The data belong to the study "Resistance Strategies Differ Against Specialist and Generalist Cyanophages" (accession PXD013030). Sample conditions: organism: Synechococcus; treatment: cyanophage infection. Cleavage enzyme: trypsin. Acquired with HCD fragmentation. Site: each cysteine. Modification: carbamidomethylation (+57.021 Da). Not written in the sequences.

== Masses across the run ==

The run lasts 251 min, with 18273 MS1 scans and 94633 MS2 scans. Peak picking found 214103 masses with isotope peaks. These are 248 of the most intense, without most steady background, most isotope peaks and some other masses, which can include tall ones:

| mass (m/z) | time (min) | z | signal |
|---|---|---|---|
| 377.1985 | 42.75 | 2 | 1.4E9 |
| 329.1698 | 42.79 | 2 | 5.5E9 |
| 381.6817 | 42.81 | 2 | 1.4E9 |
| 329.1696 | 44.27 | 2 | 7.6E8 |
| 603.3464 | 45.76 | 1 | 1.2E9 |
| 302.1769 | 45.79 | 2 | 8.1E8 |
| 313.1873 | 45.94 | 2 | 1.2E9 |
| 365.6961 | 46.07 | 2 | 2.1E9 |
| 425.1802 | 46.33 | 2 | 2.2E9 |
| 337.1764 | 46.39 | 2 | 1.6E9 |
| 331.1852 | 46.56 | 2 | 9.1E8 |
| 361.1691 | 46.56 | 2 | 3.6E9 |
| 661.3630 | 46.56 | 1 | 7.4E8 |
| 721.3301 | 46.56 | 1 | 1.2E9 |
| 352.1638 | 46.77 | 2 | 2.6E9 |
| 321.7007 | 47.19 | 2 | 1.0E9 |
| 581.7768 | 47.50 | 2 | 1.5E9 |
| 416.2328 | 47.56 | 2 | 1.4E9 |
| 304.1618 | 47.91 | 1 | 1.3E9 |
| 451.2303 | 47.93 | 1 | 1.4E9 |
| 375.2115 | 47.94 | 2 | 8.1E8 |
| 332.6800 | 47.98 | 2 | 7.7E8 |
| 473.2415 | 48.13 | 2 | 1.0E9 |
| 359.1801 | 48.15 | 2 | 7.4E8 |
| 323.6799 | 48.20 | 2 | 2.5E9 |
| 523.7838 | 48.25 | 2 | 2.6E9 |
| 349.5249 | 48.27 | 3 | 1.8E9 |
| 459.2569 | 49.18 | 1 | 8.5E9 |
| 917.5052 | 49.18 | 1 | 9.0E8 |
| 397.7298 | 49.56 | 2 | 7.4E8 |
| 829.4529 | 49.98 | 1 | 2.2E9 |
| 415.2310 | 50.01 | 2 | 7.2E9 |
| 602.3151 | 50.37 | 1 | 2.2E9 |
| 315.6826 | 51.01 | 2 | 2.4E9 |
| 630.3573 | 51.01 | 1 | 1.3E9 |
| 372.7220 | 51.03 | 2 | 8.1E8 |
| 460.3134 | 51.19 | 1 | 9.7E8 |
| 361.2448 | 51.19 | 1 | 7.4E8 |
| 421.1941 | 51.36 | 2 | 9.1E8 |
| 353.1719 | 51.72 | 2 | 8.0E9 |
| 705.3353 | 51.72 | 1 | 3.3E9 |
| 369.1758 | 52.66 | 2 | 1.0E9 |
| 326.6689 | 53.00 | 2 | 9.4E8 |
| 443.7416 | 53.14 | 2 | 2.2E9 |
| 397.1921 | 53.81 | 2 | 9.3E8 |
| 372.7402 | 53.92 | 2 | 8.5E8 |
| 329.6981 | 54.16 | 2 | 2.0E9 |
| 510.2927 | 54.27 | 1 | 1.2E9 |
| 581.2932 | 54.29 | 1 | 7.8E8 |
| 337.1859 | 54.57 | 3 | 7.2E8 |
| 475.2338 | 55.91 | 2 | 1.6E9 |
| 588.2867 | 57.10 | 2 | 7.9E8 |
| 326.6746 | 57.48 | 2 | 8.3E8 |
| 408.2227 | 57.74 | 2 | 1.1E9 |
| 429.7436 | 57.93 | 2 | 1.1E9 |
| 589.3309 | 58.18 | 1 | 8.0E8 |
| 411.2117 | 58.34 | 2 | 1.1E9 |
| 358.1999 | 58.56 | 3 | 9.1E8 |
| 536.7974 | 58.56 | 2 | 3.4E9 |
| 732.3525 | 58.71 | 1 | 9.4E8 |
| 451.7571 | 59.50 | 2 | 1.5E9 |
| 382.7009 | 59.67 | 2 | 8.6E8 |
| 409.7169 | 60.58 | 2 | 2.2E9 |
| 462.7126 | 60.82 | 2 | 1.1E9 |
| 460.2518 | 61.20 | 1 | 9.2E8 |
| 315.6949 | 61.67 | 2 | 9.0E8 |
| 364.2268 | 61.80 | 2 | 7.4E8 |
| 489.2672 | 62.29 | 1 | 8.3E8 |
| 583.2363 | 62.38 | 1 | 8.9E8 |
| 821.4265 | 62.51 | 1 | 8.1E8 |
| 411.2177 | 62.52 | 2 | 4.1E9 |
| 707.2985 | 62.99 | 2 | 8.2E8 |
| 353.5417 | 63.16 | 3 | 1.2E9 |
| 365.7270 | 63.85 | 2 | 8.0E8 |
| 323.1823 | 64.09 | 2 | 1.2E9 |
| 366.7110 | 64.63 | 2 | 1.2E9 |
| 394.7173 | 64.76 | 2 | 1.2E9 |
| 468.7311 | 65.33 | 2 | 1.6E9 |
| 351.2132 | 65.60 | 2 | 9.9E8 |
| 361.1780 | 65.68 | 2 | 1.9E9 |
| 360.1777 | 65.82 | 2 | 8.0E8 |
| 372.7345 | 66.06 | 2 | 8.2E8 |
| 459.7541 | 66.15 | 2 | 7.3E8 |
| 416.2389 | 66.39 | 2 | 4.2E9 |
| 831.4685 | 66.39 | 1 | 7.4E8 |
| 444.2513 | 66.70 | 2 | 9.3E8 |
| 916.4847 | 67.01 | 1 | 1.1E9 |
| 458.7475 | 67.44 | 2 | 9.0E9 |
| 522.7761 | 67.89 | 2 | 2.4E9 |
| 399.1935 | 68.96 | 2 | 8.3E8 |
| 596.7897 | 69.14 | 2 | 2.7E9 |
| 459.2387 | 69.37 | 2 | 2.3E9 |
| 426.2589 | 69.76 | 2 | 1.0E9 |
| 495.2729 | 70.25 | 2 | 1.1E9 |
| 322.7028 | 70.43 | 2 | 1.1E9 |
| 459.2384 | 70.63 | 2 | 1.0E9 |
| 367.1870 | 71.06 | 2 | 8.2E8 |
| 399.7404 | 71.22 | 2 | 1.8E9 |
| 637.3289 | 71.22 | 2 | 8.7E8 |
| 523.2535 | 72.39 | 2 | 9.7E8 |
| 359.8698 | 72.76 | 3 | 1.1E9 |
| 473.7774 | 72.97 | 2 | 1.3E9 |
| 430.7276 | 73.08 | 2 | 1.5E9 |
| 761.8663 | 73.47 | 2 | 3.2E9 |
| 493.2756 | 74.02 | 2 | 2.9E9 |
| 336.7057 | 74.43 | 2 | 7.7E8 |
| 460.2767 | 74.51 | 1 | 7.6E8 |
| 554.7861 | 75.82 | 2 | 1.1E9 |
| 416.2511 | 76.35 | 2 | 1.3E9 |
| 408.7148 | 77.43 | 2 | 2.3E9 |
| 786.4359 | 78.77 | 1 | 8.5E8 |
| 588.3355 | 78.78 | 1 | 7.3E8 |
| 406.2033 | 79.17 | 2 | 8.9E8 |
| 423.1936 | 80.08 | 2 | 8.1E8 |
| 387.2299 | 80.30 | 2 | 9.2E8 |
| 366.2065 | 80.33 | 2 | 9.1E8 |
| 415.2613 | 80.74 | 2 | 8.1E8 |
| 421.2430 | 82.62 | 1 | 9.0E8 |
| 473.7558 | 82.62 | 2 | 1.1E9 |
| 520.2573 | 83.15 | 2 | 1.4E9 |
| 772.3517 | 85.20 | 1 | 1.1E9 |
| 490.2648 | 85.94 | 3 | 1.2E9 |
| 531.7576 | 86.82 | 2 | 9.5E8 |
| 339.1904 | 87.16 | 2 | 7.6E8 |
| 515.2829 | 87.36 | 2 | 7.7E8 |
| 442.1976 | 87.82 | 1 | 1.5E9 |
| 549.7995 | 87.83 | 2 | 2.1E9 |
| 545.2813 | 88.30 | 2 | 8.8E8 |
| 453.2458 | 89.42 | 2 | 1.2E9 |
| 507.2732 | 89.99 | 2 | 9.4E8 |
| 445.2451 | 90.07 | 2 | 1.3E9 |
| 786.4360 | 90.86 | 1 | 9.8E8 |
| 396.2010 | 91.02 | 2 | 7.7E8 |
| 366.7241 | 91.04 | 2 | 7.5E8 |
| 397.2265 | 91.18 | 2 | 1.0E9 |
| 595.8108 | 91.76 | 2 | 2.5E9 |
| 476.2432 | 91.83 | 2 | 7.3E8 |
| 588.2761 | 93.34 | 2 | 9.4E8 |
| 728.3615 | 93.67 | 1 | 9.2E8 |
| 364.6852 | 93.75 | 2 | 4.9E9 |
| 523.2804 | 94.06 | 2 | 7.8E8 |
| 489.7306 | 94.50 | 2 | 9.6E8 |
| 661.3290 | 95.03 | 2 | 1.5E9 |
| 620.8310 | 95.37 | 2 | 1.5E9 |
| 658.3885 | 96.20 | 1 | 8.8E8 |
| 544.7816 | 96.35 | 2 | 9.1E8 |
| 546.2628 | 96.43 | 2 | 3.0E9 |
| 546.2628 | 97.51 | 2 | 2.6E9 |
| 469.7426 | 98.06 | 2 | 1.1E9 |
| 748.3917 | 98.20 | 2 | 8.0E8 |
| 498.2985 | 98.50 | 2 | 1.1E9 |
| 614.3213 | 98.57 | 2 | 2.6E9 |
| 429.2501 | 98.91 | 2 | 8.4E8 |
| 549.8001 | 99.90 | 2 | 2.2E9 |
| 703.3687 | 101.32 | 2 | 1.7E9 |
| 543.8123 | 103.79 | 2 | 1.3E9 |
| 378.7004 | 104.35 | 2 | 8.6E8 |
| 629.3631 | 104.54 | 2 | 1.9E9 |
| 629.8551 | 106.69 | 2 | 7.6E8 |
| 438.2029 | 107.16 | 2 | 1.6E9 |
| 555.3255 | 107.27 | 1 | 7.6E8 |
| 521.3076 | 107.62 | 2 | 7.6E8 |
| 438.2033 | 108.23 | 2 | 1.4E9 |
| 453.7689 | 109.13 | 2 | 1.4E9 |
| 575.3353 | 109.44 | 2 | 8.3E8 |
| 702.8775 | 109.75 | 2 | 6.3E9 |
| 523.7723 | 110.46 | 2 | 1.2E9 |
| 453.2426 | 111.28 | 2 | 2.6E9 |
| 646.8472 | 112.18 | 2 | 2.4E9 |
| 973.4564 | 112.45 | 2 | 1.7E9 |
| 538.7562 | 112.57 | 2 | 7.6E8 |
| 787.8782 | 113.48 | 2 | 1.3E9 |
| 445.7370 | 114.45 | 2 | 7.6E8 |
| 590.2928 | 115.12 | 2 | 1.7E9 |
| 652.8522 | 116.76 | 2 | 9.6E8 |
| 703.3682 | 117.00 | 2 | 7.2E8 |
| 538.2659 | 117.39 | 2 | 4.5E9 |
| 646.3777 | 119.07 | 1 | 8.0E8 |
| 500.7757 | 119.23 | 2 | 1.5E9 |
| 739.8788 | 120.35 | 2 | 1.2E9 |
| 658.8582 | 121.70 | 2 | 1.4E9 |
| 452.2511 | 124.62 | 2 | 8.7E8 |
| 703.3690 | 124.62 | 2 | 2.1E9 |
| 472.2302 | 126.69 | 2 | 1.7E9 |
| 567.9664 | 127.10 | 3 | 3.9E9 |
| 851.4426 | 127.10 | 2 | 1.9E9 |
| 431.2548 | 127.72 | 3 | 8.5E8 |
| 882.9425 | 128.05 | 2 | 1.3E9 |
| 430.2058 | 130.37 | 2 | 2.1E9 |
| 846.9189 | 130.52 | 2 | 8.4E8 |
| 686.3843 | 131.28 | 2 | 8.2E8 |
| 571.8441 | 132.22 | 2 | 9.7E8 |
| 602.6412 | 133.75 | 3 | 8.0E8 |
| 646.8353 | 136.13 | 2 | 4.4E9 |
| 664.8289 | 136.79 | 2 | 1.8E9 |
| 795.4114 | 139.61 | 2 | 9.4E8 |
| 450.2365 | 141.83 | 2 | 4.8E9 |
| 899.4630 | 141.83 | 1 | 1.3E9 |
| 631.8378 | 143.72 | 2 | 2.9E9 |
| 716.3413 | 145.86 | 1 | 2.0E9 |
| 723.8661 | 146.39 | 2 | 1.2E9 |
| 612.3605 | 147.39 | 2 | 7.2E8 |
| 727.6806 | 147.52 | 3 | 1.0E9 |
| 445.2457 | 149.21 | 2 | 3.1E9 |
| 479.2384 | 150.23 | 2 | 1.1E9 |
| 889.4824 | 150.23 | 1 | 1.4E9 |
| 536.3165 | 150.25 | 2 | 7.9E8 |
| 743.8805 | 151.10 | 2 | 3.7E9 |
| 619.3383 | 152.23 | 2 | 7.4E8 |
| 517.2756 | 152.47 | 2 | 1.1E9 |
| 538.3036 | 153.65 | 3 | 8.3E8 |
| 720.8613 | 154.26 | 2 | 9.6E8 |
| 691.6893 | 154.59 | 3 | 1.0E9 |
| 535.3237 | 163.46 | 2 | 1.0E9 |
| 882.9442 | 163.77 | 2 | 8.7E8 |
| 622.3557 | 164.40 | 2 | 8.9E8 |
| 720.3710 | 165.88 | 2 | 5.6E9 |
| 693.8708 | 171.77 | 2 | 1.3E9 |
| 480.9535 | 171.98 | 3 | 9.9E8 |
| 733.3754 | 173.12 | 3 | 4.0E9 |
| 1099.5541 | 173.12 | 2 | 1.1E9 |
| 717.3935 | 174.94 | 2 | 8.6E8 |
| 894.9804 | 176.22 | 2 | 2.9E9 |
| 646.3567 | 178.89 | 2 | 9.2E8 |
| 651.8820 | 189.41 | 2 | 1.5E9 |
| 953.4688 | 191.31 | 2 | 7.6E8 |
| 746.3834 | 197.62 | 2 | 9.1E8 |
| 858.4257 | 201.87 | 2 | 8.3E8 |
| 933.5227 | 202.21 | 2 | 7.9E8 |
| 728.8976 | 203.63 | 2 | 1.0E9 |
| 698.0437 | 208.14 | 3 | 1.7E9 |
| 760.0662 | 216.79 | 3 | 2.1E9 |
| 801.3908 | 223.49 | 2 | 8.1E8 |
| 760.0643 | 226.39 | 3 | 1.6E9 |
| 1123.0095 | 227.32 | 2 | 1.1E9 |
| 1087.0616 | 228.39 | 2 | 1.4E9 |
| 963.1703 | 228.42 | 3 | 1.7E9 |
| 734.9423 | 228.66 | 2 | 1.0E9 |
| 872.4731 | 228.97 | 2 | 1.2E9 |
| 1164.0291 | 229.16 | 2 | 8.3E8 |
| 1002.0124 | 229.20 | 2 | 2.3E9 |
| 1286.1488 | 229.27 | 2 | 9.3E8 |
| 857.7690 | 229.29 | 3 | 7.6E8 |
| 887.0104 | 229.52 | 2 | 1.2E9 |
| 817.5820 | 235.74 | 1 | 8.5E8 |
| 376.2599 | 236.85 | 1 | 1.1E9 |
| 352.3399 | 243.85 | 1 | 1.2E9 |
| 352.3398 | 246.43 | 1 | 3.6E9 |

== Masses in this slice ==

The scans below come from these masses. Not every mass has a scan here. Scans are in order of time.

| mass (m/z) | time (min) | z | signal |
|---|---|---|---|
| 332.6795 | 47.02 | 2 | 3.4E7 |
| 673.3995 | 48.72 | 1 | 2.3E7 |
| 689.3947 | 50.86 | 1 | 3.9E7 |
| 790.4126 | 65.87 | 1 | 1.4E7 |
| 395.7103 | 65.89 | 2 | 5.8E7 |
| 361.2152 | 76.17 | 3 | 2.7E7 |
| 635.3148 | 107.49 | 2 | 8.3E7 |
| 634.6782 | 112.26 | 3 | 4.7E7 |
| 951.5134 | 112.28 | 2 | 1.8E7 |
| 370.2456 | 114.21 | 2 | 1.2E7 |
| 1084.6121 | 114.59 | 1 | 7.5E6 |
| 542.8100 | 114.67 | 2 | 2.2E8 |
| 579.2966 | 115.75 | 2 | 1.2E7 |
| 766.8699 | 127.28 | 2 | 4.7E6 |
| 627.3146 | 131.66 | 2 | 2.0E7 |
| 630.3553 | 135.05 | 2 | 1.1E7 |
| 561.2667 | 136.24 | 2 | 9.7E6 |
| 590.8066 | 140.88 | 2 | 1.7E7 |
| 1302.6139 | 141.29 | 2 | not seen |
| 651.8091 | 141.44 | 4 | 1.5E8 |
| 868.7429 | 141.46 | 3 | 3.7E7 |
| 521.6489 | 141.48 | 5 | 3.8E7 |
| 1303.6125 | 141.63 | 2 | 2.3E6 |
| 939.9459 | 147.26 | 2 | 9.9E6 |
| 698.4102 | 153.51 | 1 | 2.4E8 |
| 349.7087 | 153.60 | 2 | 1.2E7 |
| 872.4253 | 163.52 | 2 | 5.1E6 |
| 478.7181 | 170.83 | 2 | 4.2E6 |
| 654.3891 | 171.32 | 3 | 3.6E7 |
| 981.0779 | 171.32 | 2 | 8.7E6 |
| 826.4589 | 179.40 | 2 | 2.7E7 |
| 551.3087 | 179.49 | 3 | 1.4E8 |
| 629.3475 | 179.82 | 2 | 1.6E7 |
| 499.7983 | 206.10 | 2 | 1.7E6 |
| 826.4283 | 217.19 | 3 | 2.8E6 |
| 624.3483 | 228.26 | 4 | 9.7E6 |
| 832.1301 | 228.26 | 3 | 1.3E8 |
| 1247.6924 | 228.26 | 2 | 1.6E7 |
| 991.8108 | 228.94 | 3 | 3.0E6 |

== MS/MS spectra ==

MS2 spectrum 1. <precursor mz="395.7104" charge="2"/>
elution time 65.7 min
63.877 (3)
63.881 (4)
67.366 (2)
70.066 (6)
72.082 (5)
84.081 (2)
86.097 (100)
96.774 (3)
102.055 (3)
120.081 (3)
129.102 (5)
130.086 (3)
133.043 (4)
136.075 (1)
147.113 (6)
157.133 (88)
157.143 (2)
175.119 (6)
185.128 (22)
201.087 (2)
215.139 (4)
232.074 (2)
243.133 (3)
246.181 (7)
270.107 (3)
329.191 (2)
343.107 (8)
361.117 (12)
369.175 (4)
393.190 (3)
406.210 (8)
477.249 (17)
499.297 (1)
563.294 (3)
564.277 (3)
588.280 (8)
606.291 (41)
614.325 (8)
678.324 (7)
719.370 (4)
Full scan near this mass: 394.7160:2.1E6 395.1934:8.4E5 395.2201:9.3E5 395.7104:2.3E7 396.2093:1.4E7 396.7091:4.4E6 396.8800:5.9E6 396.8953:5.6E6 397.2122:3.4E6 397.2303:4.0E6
Leading candidate: ALEACVK, probability 0.99
Marked peaks:
Imm-V: 72.08
Imm-K-NH3: 84.08
Imm-L/I: 86.10
Imm-E: 102.06
y1-H2O: 129.10
y1-NH3: 130.09
Imm-C(cam): 133.04
y1: 147.11
a2: 157.13
b2: 185.13
int EA: 201.09
int LE-CO: 215.14
int AC: 232.07
int LE: 243.13
y2: 246.18
int EAC-H2O: 343.11
int EAC: 361.12
y3: 406.21
y4: 477.25
y5-H2O: 588.28
y5: 606.29
y6: 719.37

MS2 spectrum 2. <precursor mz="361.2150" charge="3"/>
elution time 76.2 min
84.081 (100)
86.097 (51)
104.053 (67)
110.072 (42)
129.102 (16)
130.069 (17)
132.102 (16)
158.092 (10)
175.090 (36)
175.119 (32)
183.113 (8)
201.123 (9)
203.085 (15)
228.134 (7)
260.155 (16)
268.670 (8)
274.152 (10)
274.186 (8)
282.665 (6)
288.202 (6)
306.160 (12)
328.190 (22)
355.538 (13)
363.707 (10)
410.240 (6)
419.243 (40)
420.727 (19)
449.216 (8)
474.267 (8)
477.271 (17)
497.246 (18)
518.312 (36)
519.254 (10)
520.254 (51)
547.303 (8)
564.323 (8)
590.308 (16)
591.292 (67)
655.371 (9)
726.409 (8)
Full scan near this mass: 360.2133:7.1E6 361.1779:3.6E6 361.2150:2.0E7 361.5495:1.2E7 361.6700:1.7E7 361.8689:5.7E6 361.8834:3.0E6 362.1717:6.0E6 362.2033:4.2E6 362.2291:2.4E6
Leading candidate: KINAHVLMR, probability 0.99
Marked peaks:
Imm-K-NH3: 84.08
Imm-L/I: 86.10
Imm-M: 104.05
Imm-H: 110.07
y1-NH3: 158.09
y1: 175.12
int IN: 228.13
b5-NH3 2+: 274.15
b5 2+: 282.67
y2: 306.16
y5 2+: 328.19
precursor-NH3 3+: 355.54
y6 2+: 363.71
b4-NH3: 410.24
y3: 419.24
y7 2+: 420.73
y8 2+: 477.27
y4: 518.31
b5-NH3: 547.30
b5: 564.32
y5: 655.37
y6: 726.41

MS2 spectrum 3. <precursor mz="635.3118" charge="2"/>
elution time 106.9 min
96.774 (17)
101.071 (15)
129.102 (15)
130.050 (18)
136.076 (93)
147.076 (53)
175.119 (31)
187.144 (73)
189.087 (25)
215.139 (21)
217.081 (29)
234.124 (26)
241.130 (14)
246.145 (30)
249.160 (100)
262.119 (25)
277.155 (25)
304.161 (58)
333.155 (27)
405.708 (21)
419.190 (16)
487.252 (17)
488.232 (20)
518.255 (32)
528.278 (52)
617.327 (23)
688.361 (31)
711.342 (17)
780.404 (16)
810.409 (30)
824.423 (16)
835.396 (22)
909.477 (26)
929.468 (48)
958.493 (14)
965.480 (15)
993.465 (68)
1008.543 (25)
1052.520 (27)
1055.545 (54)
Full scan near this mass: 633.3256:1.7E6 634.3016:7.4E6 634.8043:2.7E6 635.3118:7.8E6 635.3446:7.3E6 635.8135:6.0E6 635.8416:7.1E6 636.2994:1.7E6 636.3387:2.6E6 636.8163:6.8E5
Leading candidate: YLGTM(+15.99)AVVDER, probability 0.99
Marked peaks:
Imm-Y: 136.08
y1: 175.12
a2: 249.16
b2: 277.16
y2: 304.16
y3: 419.19
y9-H2O 2+: 488.23
y4: 518.26
y5: 617.33
y6: 688.36
y7: 835.40
y9-CH4SO: 929.47
y9: 993.47

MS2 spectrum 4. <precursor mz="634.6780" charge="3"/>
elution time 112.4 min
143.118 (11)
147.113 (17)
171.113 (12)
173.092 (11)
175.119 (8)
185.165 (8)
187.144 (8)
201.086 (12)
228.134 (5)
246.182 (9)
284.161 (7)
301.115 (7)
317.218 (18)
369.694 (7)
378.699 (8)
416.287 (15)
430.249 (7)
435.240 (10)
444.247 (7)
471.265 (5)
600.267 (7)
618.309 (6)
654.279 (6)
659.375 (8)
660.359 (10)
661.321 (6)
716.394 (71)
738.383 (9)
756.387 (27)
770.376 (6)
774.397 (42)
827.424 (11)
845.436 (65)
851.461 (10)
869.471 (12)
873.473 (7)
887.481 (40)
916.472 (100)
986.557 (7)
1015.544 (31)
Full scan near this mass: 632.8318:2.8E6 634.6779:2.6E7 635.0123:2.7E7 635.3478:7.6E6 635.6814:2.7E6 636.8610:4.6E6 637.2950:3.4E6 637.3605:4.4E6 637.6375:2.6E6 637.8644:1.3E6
Leading candidate: INKDTTTIVAEGNEVAVK, probability 0.99
Marked peaks:
int VA-CO: 143.12
y1: 147.11
int VA: 171.11
int AE-CO: 173.09
int AE: 201.09
b2: 228.13
y2: 246.18
int EGN: 301.12
y3: 317.22
b7-H2O 2+: 378.70
y4: 416.29
b8-H2O 2+: 435.24
b8 2+: 444.25
y6: 659.38
y7: 716.39
b7-H2O: 756.39
b7: 774.40
y8-H2O: 827.42
y8: 845.44
b8-H2O: 869.47
b8: 887.48
y9: 916.47
b9: 986.56
y10: 1015.54

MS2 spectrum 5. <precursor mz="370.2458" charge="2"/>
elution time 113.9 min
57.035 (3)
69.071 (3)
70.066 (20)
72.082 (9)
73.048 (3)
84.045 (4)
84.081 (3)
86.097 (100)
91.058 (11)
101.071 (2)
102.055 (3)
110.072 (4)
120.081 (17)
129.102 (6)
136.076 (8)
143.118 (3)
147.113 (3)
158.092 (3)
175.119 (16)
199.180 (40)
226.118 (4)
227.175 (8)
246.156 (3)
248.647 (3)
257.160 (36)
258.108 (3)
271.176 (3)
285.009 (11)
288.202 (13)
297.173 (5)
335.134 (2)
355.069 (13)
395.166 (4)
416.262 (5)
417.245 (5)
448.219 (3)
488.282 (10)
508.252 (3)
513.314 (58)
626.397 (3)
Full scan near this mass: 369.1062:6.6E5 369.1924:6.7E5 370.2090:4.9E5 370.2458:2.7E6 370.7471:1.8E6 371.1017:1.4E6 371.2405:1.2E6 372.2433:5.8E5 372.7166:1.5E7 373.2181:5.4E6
Leading candidate: unknown

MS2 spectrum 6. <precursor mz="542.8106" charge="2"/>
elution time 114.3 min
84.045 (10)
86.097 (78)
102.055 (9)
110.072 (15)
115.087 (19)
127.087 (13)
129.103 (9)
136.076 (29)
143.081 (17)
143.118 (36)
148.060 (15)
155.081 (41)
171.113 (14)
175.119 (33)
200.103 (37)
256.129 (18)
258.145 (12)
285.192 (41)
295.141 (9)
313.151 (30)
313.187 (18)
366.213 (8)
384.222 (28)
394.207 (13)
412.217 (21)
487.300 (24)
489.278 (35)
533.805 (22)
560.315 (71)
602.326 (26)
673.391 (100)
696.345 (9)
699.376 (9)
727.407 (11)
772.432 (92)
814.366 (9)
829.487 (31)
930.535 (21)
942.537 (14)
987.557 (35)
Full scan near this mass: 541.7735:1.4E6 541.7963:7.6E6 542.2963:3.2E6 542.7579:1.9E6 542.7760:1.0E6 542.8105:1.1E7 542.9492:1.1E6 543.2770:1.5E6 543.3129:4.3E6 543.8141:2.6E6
Leading candidate: PGTGVIAGGSIR, probability 0.99
Marked peaks:
Imm-L/I: 86.10
a2: 127.09
b2: 155.08
y1: 175.12
b3: 256.13
int TGV: 258.15
b4-H2O: 295.14
b4: 313.15
a5: 384.22
b5-H2O: 394.21
b5: 412.22
y5: 489.28
precursor-H2O 2+: 533.81
y6: 560.32
y9: 829.49
y10: 930.54
y11: 987.56

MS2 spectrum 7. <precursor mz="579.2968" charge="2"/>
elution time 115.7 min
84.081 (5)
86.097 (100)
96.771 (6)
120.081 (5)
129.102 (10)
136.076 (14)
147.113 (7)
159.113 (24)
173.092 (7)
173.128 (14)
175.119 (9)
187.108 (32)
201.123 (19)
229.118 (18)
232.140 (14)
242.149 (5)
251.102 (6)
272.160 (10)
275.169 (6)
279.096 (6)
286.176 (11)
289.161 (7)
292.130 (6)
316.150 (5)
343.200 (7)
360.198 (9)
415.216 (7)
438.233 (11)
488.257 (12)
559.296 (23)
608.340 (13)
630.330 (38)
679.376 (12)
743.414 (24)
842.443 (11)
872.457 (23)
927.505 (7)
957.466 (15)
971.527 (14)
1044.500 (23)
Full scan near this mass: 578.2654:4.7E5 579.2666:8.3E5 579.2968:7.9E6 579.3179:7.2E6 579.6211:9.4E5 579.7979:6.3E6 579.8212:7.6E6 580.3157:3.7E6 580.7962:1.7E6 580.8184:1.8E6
Leading candidate: ISDYAGLYQK, probability 0.99
Marked peaks:
Imm-K-NH3: 84.08
Imm-L/I: 86.10
y1-H2O: 129.10
Imm-Y: 136.08
y1: 147.11
a2: 173.13
b2: 201.12
int AGL: 242.15
int DY-CO: 251.10
y2: 275.17
int DY: 279.10
int YQ: 292.13
b3: 316.15
y3: 438.23
y5: 608.34
y6: 679.38
y7: 842.44
y8: 957.47
y9: 1044.50

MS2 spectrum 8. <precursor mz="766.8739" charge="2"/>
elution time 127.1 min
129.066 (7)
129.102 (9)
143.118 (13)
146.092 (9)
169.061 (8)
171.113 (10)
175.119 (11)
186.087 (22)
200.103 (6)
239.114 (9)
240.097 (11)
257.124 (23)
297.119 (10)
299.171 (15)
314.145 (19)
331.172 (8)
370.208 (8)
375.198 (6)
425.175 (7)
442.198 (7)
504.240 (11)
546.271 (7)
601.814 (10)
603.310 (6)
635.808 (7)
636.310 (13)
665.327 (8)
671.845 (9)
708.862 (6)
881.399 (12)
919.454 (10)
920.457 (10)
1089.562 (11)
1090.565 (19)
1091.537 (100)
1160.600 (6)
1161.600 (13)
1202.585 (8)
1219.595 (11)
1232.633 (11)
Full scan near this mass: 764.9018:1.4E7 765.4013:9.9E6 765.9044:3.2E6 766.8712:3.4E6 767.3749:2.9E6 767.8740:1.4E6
Leading candidate: GQQQPIDYVEAER, probability 0.99
Marked peaks:
b2-NH3: 169.06
y1: 175.12
b2: 186.09
int QQ: 257.12
b3-NH3: 297.12
b3: 314.15
y3: 375.20
b4-NH3: 425.18
y4: 504.24
y9 2+: 546.27
y5: 603.31
y11-H2O 2+: 665.33
y7: 881.40
y9: 1091.54
y10: 1219.60

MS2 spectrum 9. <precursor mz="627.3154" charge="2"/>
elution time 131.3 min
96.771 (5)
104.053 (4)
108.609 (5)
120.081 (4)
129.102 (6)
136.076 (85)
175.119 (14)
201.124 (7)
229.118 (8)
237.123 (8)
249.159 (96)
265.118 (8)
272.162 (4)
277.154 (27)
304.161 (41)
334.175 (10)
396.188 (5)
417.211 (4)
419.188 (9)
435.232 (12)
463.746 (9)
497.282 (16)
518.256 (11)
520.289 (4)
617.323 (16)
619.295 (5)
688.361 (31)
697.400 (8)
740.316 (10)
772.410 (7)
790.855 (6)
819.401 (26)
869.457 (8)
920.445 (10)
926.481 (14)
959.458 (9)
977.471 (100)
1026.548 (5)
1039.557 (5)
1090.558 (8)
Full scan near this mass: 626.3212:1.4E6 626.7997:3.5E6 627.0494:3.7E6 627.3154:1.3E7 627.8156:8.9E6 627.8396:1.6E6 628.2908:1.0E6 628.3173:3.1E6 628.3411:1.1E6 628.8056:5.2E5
Against scan 3, the neutral mass is about 15.99 Da lighter. Shared peaks include scan 3's b2, y1, y2, y3, y4, y5 and y6. Shifted by that mass: that scan's y7 to 819.40, y9 to 977.47.
Leading candidate: YLGTMAVVDER, probability 0.99
Marked peaks:
Imm-M: 104.05
Imm-Y: 136.08
y1: 175.12
a2: 249.16
int LGT: 272.16
b2: 277.15
y2: 304.16
b3: 334.18
b4-H2O: 417.21
y3: 419.19
y4: 518.26
y5: 617.32
b6-H2O: 619.30
y6: 688.36
y7: 819.40
y8: 920.45
y9-H2O: 959.46
y9: 977.47
y10: 1090.56

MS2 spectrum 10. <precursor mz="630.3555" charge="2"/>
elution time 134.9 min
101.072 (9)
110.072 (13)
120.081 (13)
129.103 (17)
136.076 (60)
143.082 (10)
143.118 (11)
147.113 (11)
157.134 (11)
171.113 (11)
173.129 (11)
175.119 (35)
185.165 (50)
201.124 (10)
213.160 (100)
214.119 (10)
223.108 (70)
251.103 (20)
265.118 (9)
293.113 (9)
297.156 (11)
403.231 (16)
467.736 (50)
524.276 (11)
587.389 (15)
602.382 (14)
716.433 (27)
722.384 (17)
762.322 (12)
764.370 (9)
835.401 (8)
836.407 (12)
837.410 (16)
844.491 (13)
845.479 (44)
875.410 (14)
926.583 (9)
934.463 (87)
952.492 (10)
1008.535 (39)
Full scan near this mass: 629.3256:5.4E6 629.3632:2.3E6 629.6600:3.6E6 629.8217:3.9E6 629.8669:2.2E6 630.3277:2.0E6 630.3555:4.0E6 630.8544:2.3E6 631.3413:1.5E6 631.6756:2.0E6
Leading candidate: VLIPDGYVAQGK, probability 0.99
Marked peaks:
Imm-Q: 101.07
y1-H2O: 129.10
Imm-Y: 136.08
int VA-CO: 143.12
y1: 147.11
int VA: 171.11
a2: 185.17
b2: 213.16
y4: 403.23
y9 2+: 467.74
y10 2+: 524.28
y7: 722.38
y8: 837.41
y9: 934.46

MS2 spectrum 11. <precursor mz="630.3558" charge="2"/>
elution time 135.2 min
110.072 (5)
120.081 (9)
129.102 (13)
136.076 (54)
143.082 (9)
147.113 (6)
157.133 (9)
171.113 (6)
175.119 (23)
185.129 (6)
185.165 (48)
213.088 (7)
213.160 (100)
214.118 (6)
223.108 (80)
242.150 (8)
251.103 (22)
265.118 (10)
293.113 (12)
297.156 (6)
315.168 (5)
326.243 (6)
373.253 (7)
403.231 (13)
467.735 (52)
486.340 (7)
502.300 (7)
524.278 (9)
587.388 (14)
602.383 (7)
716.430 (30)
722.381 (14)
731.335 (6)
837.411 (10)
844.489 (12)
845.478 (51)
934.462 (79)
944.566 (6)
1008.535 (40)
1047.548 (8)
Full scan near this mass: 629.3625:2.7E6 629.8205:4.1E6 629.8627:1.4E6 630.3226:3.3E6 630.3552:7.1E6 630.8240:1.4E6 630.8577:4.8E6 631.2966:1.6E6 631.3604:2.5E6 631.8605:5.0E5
The same precursor as scan 10 and at about the same time. Shared peaks include scan 10's b2, y1, y4, y7, y8, y9, y9 2+ and y10 2+.
Leading candidate: VLIPDGYVAQGK, probability 0.99
Marked peaks:
y1-H2O: 129.10
Imm-Y: 136.08
y1: 147.11
int VA: 171.11
a2: 185.17
int PD: 213.09
b2: 213.16
y3-NH3: 315.17
b3: 326.24
y4: 403.23
y9 2+: 467.74
y5: 502.30
y10 2+: 524.28
y7: 722.38
y8: 837.41
y9: 934.46
y10: 1047.55

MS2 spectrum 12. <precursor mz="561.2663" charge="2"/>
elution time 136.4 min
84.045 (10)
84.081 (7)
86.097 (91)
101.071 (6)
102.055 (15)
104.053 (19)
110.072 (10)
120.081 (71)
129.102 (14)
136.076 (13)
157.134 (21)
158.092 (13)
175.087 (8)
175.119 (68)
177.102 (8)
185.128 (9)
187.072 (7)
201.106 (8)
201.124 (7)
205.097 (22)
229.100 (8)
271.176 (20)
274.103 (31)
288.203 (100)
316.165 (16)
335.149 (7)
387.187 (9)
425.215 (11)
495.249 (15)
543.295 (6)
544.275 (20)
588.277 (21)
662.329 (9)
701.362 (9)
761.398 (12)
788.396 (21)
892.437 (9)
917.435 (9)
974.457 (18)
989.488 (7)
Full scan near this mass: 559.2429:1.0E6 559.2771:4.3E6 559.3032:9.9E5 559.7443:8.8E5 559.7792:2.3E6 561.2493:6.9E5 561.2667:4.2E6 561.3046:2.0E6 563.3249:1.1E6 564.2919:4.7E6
Leading candidate: FGESLYSYR, probability 0.99
Marked peaks:
Imm-E-H2O: 84.05
Imm-L/I: 86.10
Imm-E: 102.06
Imm-F: 120.08
Imm-Y: 136.08
y1-NH3: 158.09
y1: 175.12
a2: 177.10
int GE: 187.07
int SL: 201.12
b2: 205.10
int GES: 274.10
int GESL: 387.19
y3: 425.22
y4: 588.28
y5: 701.36
y6: 788.40
y7: 917.44
y8: 974.46

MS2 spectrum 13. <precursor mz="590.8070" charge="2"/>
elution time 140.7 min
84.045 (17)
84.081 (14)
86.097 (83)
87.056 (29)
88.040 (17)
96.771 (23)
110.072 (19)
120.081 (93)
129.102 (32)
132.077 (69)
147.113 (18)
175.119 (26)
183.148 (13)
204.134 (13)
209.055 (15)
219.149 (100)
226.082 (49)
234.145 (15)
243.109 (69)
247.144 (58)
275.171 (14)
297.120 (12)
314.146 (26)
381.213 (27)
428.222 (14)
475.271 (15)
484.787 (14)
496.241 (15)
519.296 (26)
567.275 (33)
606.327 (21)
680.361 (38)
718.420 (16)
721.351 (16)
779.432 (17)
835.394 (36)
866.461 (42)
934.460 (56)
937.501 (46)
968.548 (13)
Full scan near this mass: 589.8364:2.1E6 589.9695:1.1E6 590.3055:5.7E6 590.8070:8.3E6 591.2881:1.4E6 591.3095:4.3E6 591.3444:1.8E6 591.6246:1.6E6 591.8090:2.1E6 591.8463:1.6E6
Leading candidate: FVVNDSPFAGK, probability 0.99
Marked peaks:
Imm-K-NH3: 84.08
Imm-N: 87.06
Imm-D: 88.04
Imm-F: 120.08
y1-H2O: 129.10
y1: 147.11
y2: 204.13
a2: 219.15
b2: 247.14
y3: 275.17
y5: 519.30
y6: 606.33
y7: 721.35
y8: 835.39
y9: 934.46

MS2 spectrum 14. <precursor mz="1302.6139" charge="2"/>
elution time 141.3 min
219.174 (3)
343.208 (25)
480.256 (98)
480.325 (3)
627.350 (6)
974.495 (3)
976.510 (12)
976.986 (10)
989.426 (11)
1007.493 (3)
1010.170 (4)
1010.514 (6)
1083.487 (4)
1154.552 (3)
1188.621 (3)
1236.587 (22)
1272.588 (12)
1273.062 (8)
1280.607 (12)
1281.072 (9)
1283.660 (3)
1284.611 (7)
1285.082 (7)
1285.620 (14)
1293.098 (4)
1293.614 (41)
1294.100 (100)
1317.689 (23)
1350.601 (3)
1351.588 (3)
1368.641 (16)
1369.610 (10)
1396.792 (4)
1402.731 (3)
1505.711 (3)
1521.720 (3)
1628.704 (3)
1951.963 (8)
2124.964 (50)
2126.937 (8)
Leading candidate: KAQLGEAFEFDRETYHSDGTFR, probability 0.60
Marked peaks:
y4: 480.26
b6: 627.35
b9: 974.50
y16 2+: 989.43
y9: 1083.49
b11: 1236.59
precursor-H2O 2+: 1293.61
precursor-NH3 2+: 1294.10
y11-H2O: 1350.60
y11-NH3: 1351.59
y11: 1368.64
b13: 1521.72
b18: 2124.96

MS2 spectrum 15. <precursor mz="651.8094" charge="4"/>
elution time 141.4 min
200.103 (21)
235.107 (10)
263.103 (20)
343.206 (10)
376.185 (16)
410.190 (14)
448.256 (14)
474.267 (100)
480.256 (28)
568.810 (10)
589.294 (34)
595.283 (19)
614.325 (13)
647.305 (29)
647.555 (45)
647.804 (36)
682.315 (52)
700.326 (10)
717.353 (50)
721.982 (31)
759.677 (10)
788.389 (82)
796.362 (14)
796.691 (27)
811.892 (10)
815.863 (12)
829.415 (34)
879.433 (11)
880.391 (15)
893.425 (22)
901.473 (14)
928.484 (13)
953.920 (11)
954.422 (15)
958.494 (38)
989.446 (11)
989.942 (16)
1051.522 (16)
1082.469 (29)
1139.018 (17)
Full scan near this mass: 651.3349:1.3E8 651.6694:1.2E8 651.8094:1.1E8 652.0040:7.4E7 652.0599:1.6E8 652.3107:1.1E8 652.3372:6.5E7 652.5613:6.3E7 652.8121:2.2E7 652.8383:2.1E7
Leading candidate: KAQLGEAFEFDRETYHSDGTFR, probability 0.99
Marked peaks:
y7 2+: 410.19
y4: 480.26
y5: 595.28
precursor-H2O 4+: 647.31
precursor-NH3 4+: 647.56
precursor-NH3 4+ isotope: 647.80
y6: 682.32
y18 3+: 721.98
y19 3+: 759.68
b14 2+: 811.89
y13 2+: 815.86
y14 2+: 880.39
b15 2+: 893.43
y15 2+: 953.92
y15 2+ isotope: 954.42
y16 2+: 989.45
y16 2+ isotope: 989.94
y18 2+: 1082.47
y19 2+: 1139.02
Likely also present: ATKFPSFSQGLAQDPTTR (3+, m/z 651.34): b4 448.26, y4 474.27, y5 589.29, y6 717.35, y7 788.39, y8 901.47, y9 958.49, b10 1051.52

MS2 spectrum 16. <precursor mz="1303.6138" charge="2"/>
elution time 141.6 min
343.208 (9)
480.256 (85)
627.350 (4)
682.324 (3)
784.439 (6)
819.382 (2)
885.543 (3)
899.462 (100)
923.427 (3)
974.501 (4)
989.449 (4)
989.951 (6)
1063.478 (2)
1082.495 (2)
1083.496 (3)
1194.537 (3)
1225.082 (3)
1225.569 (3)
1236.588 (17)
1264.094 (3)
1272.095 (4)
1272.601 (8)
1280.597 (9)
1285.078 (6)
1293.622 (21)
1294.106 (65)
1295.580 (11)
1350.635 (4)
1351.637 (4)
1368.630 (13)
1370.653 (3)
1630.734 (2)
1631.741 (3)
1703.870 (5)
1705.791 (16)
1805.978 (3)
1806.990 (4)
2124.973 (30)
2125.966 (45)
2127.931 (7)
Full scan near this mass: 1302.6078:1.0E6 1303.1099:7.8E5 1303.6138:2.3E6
Leading candidate: KAQLGEAFEFDRETYHSDGTFR as its M+2 isotope, probability 0.90
Marked peaks:
y4: 480.26
b6: 627.35
y6: 682.32
y7: 819.38
b9: 974.50
y16 2+: 989.45
y16 2+ isotope: 989.95
b19-H2O 2+: 1082.50
y9: 1083.50
y10-H2O: 1194.54
b11: 1236.59
precursor-H2O 2+: 1293.62
precursor-NH3 2+: 1294.11
y11-H2O: 1350.64
y11-NH3: 1351.64
y11: 1368.63
y13: 1630.73
y13 isotope: 1631.74
b18: 2124.97
b18 isotope: 2125.97

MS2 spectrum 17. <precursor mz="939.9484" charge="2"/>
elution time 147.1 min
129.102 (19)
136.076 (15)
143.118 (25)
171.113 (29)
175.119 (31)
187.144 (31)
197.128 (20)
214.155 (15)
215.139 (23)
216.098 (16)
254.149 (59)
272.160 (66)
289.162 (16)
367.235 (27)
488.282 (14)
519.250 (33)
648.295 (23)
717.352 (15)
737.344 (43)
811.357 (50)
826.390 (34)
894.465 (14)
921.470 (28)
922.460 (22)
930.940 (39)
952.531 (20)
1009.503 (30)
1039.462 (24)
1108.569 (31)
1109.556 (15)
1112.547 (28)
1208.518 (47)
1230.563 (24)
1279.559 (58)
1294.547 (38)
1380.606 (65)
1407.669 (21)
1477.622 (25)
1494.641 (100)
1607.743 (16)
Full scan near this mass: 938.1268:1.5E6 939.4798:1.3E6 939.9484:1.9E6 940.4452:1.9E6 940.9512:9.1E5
Leading candidate: no confident match

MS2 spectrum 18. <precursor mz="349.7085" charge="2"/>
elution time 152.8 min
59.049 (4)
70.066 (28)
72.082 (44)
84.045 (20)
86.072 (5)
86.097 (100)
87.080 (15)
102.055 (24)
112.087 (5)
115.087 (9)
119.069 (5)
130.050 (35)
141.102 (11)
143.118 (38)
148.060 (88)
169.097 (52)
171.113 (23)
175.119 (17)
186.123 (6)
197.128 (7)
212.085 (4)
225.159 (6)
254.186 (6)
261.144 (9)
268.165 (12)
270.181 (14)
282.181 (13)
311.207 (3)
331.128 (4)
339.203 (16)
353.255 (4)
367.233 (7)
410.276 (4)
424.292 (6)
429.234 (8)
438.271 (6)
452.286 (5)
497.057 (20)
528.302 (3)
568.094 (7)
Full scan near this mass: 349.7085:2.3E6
Leading candidate: GLVPAIE, probability 0.95
Marked peaks:
Imm-P: 70.07
Imm-V: 72.08
Imm-E-H2O: 84.05
Imm-L/I: 86.10
Imm-E: 102.06
y1-H2O: 130.05
int PA-CO: 141.10
a2: 143.12
y1: 148.06
int PA: 169.10
b2: 171.11
int VP: 197.13
y2: 261.14
int VPA: 268.17
b3: 270.18
int PAI: 282.18
b4: 367.23
a5: 410.28
y4: 429.23
b5: 438.27
y5: 528.30

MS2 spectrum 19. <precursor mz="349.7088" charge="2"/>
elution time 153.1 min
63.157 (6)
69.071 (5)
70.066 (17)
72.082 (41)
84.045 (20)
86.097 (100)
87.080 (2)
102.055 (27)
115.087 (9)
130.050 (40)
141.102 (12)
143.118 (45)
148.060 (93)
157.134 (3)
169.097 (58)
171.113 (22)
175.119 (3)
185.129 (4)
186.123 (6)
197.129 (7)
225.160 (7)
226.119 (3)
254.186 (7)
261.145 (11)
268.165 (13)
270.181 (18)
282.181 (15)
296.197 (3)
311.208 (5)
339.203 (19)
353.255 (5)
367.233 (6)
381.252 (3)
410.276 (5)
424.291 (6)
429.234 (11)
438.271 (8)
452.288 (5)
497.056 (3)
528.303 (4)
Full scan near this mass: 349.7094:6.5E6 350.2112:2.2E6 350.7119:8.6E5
Same precursor as scan 18 and at about the same time. Shared peaks include that scan's b2, b3, b4, b5, y1, y2, y4 and y5.
Leading candidate: GLVPAIE, probability 0.95
Marked peaks:
Imm-P: 70.07
Imm-V: 72.08
Imm-E-H2O: 84.05
Imm-L/I: 86.10
Imm-E: 102.06
y1-H2O: 130.05
int PA-CO: 141.10
a2: 143.12
y1: 148.06
int AI-CO: 157.13
int PA: 169.10
b2: 171.11
int AI: 185.13
int VP: 197.13
y2: 261.15
int VPA: 268.17
b3: 270.18
int PAI: 282.18
b4: 367.23
int LVPA: 381.25
a5: 410.28
y4: 429.23
b5: 438.27
y5: 528.30

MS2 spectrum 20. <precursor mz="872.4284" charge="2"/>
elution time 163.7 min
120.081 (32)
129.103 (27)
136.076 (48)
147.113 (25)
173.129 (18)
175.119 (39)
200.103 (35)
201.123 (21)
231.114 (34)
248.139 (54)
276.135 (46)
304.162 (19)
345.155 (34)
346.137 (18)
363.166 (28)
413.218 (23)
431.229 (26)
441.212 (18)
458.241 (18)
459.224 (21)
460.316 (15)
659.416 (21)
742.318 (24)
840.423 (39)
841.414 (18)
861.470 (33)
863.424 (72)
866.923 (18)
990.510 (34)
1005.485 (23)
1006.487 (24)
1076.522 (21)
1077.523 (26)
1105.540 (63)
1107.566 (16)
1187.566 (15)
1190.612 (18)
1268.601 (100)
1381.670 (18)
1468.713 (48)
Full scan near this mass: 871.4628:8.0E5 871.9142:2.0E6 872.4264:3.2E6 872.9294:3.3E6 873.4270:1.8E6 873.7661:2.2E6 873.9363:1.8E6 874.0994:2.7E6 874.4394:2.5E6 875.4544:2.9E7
Leading candidate: no peptide assigned

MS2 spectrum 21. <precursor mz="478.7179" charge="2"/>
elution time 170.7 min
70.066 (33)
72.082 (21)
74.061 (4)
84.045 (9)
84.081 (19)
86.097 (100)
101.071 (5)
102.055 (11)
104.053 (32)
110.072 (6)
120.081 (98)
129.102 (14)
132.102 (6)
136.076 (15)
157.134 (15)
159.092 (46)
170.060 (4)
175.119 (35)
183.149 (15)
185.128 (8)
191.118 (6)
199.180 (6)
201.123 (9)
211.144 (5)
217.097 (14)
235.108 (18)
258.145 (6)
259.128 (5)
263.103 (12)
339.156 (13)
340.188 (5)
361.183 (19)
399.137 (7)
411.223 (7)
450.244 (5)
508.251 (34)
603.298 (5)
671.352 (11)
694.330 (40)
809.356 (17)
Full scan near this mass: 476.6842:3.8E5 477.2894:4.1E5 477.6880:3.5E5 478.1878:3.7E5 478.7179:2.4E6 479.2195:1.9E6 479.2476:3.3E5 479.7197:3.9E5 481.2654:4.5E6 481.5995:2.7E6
Leading candidate: FDWFADR, probability 0.99
Marked peaks:
Imm-F: 120.08
Imm-W: 159.09
y1: 175.12
a2: 235.11
b2: 263.10
y5-NH3 2+: 339.16
y3: 361.18
y4: 508.25
y5: 694.33
y6: 809.36

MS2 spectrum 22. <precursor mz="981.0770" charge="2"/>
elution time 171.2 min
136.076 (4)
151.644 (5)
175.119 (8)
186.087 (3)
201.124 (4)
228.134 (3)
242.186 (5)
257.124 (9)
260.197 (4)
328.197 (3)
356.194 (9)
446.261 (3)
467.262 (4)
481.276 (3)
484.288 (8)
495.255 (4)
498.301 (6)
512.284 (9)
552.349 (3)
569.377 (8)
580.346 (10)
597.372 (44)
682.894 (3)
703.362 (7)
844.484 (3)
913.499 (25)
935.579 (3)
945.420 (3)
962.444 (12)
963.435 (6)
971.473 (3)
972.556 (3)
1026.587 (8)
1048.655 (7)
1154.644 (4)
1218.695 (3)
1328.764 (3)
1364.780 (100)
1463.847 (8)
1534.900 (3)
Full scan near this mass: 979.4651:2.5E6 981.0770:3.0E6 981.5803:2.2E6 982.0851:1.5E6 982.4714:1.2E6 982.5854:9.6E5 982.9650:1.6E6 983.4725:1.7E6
Leading candidate: unknown

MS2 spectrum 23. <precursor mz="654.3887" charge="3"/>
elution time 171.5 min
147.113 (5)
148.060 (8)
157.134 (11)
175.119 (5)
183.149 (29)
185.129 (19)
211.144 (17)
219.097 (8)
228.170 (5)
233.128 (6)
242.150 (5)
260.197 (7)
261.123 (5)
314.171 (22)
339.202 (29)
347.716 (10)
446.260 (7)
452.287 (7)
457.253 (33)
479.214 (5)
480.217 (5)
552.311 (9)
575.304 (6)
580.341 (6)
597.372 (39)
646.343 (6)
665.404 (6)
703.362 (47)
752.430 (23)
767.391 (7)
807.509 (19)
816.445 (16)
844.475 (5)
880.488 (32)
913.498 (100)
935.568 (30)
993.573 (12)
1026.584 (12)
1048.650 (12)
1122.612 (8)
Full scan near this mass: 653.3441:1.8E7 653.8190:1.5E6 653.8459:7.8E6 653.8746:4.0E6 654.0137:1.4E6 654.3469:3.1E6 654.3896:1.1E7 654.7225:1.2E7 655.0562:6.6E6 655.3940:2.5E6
Leading candidate: no reliable match

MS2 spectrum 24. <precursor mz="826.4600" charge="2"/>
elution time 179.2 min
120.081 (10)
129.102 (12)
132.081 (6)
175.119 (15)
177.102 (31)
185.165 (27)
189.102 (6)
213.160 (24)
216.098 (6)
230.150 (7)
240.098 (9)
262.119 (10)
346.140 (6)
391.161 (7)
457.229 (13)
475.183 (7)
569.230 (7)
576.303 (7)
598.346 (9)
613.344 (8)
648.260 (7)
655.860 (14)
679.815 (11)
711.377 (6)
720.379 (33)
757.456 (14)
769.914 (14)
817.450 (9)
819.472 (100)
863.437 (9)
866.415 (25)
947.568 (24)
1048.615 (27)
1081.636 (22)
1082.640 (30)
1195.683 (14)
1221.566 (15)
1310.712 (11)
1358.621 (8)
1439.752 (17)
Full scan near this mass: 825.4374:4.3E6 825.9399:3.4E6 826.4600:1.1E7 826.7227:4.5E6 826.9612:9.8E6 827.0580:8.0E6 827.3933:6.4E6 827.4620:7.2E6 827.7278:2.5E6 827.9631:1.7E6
Leading candidate: IVEDFTKPLSLSFR, probability 0.99
Marked peaks:
Imm-F: 120.08
y1: 175.12
a2: 185.17
b2: 213.16
int TK: 230.15
b4: 457.23
y10 2+: 598.35
b11-H2O 2+: 613.34
y11 2+: 655.86
y12-H2O 2+: 711.38
y12 2+: 720.38
y13 2+: 769.91
precursor-H2O 2+: 817.45
y7: 819.47
y8: 947.57
y9: 1048.62
y10: 1195.68
y11: 1310.71
y12: 1439.75

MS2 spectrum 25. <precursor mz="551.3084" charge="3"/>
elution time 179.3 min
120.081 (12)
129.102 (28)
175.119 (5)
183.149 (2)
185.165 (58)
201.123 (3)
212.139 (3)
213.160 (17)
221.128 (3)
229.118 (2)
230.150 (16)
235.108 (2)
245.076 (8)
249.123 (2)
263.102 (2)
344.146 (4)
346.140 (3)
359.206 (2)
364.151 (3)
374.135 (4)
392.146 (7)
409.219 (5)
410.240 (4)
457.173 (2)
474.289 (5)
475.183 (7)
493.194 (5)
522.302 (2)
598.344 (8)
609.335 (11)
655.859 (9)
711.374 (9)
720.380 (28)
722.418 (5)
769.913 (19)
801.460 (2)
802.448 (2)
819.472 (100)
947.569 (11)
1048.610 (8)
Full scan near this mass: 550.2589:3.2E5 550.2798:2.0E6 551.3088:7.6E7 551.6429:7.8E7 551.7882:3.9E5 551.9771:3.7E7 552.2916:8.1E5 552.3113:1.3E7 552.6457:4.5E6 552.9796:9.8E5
The same neutral mass as scan 24, in a different charge state and at about the same time. Recurring here: scan 24's y1, y7, y8, y9, y10 2+, y11 2+, y12 2+ and y13 2+.
Leading candidate: IVEDFTKPLSLSFR, probability 0.99
Marked peaks:
Imm-F: 120.08
y1: 175.12
a2: 185.17
int LS: 201.12
int TK-H2O: 212.14
b2: 213.16
int FT-CO: 221.13
int VE: 229.12
int TK: 230.15
int SF: 235.11
int ED: 245.08
int FT: 249.12
int DF: 263.10
int VED: 344.15
int DFT-H2O: 346.14
int DFT: 364.15
int EDF-H2O: 374.14
int EDF: 392.15
y3: 409.22
y7 2+: 410.24
y8 2+: 474.29
int EDFT: 493.19
y4: 522.30
y10 2+: 598.34
y5: 609.34
y11 2+: 655.86
y12-H2O 2+: 711.37
y12 2+: 720.38
y6: 722.42
y13 2+: 769.91
y7-H2O: 801.46
y7-NH3: 802.45
y7: 819.47
y8: 947.57
y9: 1048.61

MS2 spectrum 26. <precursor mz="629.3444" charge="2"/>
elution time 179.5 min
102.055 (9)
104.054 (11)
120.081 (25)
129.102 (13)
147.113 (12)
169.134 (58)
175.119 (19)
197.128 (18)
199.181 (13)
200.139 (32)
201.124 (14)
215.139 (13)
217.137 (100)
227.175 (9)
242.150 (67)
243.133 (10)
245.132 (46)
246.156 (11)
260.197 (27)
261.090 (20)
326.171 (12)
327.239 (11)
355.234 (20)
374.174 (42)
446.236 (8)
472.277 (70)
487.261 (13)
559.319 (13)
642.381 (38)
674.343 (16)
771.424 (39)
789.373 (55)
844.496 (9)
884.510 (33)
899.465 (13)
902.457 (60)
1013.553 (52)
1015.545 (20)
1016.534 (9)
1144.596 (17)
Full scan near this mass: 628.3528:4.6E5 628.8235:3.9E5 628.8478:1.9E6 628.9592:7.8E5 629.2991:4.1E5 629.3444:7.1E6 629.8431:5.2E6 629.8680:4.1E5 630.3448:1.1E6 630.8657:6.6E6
Leading candidate: IMEIEGLPDLK, probability 0.99
Marked peaks:
Imm-E: 102.06
Imm-M: 104.05
y1-H2O: 129.10
y1: 147.11
int EI-CO: 215.14
a2: 217.14
int EI: 243.13
b2: 245.13
y2: 260.20
int ME: 261.09
int LPD: 326.17
b3: 374.17
y4: 472.28
b4: 487.26
y6: 642.38
y7: 771.42
y8: 884.51
y9: 1013.55
y10: 1144.60

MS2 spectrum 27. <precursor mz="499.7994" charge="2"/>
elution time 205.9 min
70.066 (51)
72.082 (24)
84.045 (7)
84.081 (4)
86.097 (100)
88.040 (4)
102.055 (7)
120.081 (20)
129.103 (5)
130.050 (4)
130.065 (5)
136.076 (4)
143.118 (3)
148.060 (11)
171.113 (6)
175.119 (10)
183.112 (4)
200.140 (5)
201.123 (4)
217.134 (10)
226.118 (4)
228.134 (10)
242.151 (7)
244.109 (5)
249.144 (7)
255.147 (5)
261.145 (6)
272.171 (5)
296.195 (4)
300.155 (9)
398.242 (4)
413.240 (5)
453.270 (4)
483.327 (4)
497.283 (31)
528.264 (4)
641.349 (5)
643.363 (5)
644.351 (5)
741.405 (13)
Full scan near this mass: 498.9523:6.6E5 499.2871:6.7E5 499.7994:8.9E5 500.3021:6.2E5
Leading candidate: LGALGVLNLE, probability 0.60; or LGAIGVINLE, probability 0.10
Marked peaks (first sequence):
Imm-V: 72.08
Imm-E-H2O: 84.05
Imm-L/I: 86.10
Imm-E: 102.06
y1-H2O: 130.05
a2: 143.12
y1: 148.06
b2: 171.11
b3: 242.15
y2: 261.15

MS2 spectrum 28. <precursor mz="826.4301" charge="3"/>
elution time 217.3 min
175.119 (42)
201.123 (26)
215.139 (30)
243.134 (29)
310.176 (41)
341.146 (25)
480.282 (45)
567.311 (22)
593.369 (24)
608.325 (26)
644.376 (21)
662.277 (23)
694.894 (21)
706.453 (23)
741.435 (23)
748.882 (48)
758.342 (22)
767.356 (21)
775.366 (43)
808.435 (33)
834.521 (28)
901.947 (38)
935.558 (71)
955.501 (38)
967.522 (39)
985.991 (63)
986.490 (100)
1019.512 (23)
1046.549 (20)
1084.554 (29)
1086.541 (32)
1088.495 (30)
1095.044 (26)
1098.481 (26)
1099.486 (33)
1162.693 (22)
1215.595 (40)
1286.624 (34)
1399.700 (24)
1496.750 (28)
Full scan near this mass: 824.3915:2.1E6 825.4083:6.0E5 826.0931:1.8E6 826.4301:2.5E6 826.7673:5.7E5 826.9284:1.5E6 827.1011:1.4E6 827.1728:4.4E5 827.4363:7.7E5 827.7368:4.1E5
Leading candidate: not identified

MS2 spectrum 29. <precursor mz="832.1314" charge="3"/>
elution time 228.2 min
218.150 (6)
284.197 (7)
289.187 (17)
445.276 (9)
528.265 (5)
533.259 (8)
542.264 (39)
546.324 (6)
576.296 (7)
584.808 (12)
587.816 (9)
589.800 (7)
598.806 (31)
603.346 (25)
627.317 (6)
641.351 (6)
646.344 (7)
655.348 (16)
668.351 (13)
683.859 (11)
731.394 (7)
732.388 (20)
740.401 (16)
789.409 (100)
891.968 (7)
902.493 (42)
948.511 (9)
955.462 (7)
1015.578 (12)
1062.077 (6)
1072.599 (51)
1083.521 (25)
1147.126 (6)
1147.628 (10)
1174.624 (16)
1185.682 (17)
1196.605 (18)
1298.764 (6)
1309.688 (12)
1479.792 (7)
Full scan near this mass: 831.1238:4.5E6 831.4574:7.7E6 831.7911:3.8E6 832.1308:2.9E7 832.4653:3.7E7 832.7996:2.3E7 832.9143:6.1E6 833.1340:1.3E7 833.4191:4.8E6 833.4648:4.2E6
Leading candidate: LGHNFVGTEQILLGLIGEGTGVAAK, probability 0.99
Marked peaks:
y2: 218.15
int LLG: 284.20
y3: 289.19
y5: 445.28
b10-H2O 2+: 533.26
b10 2+: 542.26
y6: 546.32
b11-H2O 2+: 589.80
b11 2+: 598.81
y7: 603.35
b12-H2O 2+: 646.34
b12 2+: 655.35
b6: 668.35
b14-H2O 2+: 731.39
y8: 732.39
b14 2+: 740.40
y9: 789.41
y10: 902.49
b9: 955.46
y11: 1015.58
y12: 1072.60
b10: 1083.52
b24 2+: 1174.62
y13: 1185.68
b11: 1196.61
y14: 1298.76
b12: 1309.69
b14: 1479.79

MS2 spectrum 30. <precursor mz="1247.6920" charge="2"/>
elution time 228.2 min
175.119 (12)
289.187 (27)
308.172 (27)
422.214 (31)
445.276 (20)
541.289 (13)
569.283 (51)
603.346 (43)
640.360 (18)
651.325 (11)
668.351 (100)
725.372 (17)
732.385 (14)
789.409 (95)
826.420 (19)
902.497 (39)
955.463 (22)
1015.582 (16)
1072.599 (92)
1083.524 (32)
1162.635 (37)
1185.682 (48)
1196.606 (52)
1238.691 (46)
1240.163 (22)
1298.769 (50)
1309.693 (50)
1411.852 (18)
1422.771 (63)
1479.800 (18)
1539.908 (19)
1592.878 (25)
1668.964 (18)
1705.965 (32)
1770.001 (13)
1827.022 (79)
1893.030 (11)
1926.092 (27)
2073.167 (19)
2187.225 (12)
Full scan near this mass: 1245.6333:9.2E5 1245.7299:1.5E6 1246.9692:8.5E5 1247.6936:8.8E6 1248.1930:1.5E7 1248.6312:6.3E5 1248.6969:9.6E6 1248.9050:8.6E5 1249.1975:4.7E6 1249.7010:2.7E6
Same neutral mass as scan 29, at another charge and at about the same time. The peaks in common include scan 29's y7, y8, y9, y10, y11, y12, y13 and y14.
Leading candidate: LGHNFVGTEQILLGLIGEGTGVAAK, probability 0.99
Marked peaks:
y3: 289.19
b3: 308.17
b4: 422.21
y5: 445.28
a5: 541.29
b5: 569.28
y7: 603.35
a6: 640.36
b6-NH3: 651.33
b6: 668.35
b7: 725.37
y8: 732.39
y9: 789.41
b8: 826.42
y10: 902.50
b9: 955.46
y11: 1015.58
y12: 1072.60
b10: 1083.52
y23 2+: 1162.64
y13: 1185.68
b11: 1196.61
precursor-H2O 2+: 1238.69
y14: 1298.77
b12: 1309.69
y15: 1411.85
b13: 1422.77
b14: 1479.80
y16: 1539.91
b15: 1592.88
y17: 1668.96
b16: 1705.97
y18: 1770.00
y19: 1827.02
y20: 1926.09
y21: 2073.17

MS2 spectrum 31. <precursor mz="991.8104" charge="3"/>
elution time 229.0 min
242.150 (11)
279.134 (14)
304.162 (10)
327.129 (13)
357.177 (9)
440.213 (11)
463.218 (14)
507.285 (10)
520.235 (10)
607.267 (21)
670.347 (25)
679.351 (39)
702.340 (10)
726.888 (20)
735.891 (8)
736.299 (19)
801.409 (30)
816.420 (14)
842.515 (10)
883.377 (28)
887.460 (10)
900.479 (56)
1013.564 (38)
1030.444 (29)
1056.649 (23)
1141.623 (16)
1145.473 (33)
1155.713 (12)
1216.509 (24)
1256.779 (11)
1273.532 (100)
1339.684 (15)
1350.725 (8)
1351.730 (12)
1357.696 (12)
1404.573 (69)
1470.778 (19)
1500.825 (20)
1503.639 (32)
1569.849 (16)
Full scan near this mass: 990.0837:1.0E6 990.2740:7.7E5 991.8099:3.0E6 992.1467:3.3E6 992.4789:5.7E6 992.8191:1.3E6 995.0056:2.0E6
Leading candidate: no confident match

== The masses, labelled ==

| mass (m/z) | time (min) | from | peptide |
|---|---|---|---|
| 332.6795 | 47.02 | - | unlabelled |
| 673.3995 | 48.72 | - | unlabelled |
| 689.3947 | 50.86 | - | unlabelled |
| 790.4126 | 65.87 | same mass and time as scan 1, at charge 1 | ALEACVK |
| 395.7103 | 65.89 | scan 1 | ALEACVK |
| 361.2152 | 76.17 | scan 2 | KINAHVLMR |
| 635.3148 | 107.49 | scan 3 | YLGTM(+15.99)AVVDER |
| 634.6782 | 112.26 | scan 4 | INKDTTTIVAEGNEVAVK |
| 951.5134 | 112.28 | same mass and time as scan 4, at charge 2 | INKDTTTIVAEGNEVAVK |
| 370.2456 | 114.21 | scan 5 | unlabelled |
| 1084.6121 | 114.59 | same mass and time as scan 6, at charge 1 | PGTGVIAGGSIR |
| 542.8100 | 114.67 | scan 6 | PGTGVIAGGSIR |
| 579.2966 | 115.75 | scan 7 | ISDYAGLYQK |
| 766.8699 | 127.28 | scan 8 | GQQQPIDYVEAER |
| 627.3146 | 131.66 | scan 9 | YLGTMAVVDER |
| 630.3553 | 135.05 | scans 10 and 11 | VLIPDGYVAQGK |
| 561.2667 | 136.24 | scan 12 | FGESLYSYR |
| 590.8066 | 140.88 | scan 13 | FVVNDSPFAGK |
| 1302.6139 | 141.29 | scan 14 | KAQLGEAFEFDRETYHSDGTFR (uncertain) |
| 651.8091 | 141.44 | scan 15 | KAQLGEAFEFDRETYHSDGTFR |
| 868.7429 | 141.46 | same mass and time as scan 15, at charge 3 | KAQLGEAFEFDRETYHSDGTFR |
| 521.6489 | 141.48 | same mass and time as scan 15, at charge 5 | KAQLGEAFEFDRETYHSDGTFR |
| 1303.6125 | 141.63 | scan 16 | KAQLGEAFEFDRETYHSDGTFR as its M+2 isotope |
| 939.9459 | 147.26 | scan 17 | unlabelled |
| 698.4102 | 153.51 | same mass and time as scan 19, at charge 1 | GLVPAIE |
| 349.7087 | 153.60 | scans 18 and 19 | GLVPAIE |
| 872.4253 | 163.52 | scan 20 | unlabelled |
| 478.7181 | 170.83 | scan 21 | FDWFADR |
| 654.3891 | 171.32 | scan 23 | unlabelled |
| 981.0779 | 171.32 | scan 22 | unlabelled |
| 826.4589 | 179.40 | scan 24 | IVEDFTKPLSLSFR |
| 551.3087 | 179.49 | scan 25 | IVEDFTKPLSLSFR |
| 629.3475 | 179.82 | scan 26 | IMEIEGLPDLK |
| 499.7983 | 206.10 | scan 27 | LGALGVLNLE (uncertain) |
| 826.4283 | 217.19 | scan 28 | unlabelled |
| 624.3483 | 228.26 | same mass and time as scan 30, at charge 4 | LGHNFVGTEQILLGLIGEGTGVAAK |
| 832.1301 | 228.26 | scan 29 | LGHNFVGTEQILLGLIGEGTGVAAK |
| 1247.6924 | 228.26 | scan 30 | LGHNFVGTEQILLGLIGEGTGVAAK |
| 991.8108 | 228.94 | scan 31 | unlabelled |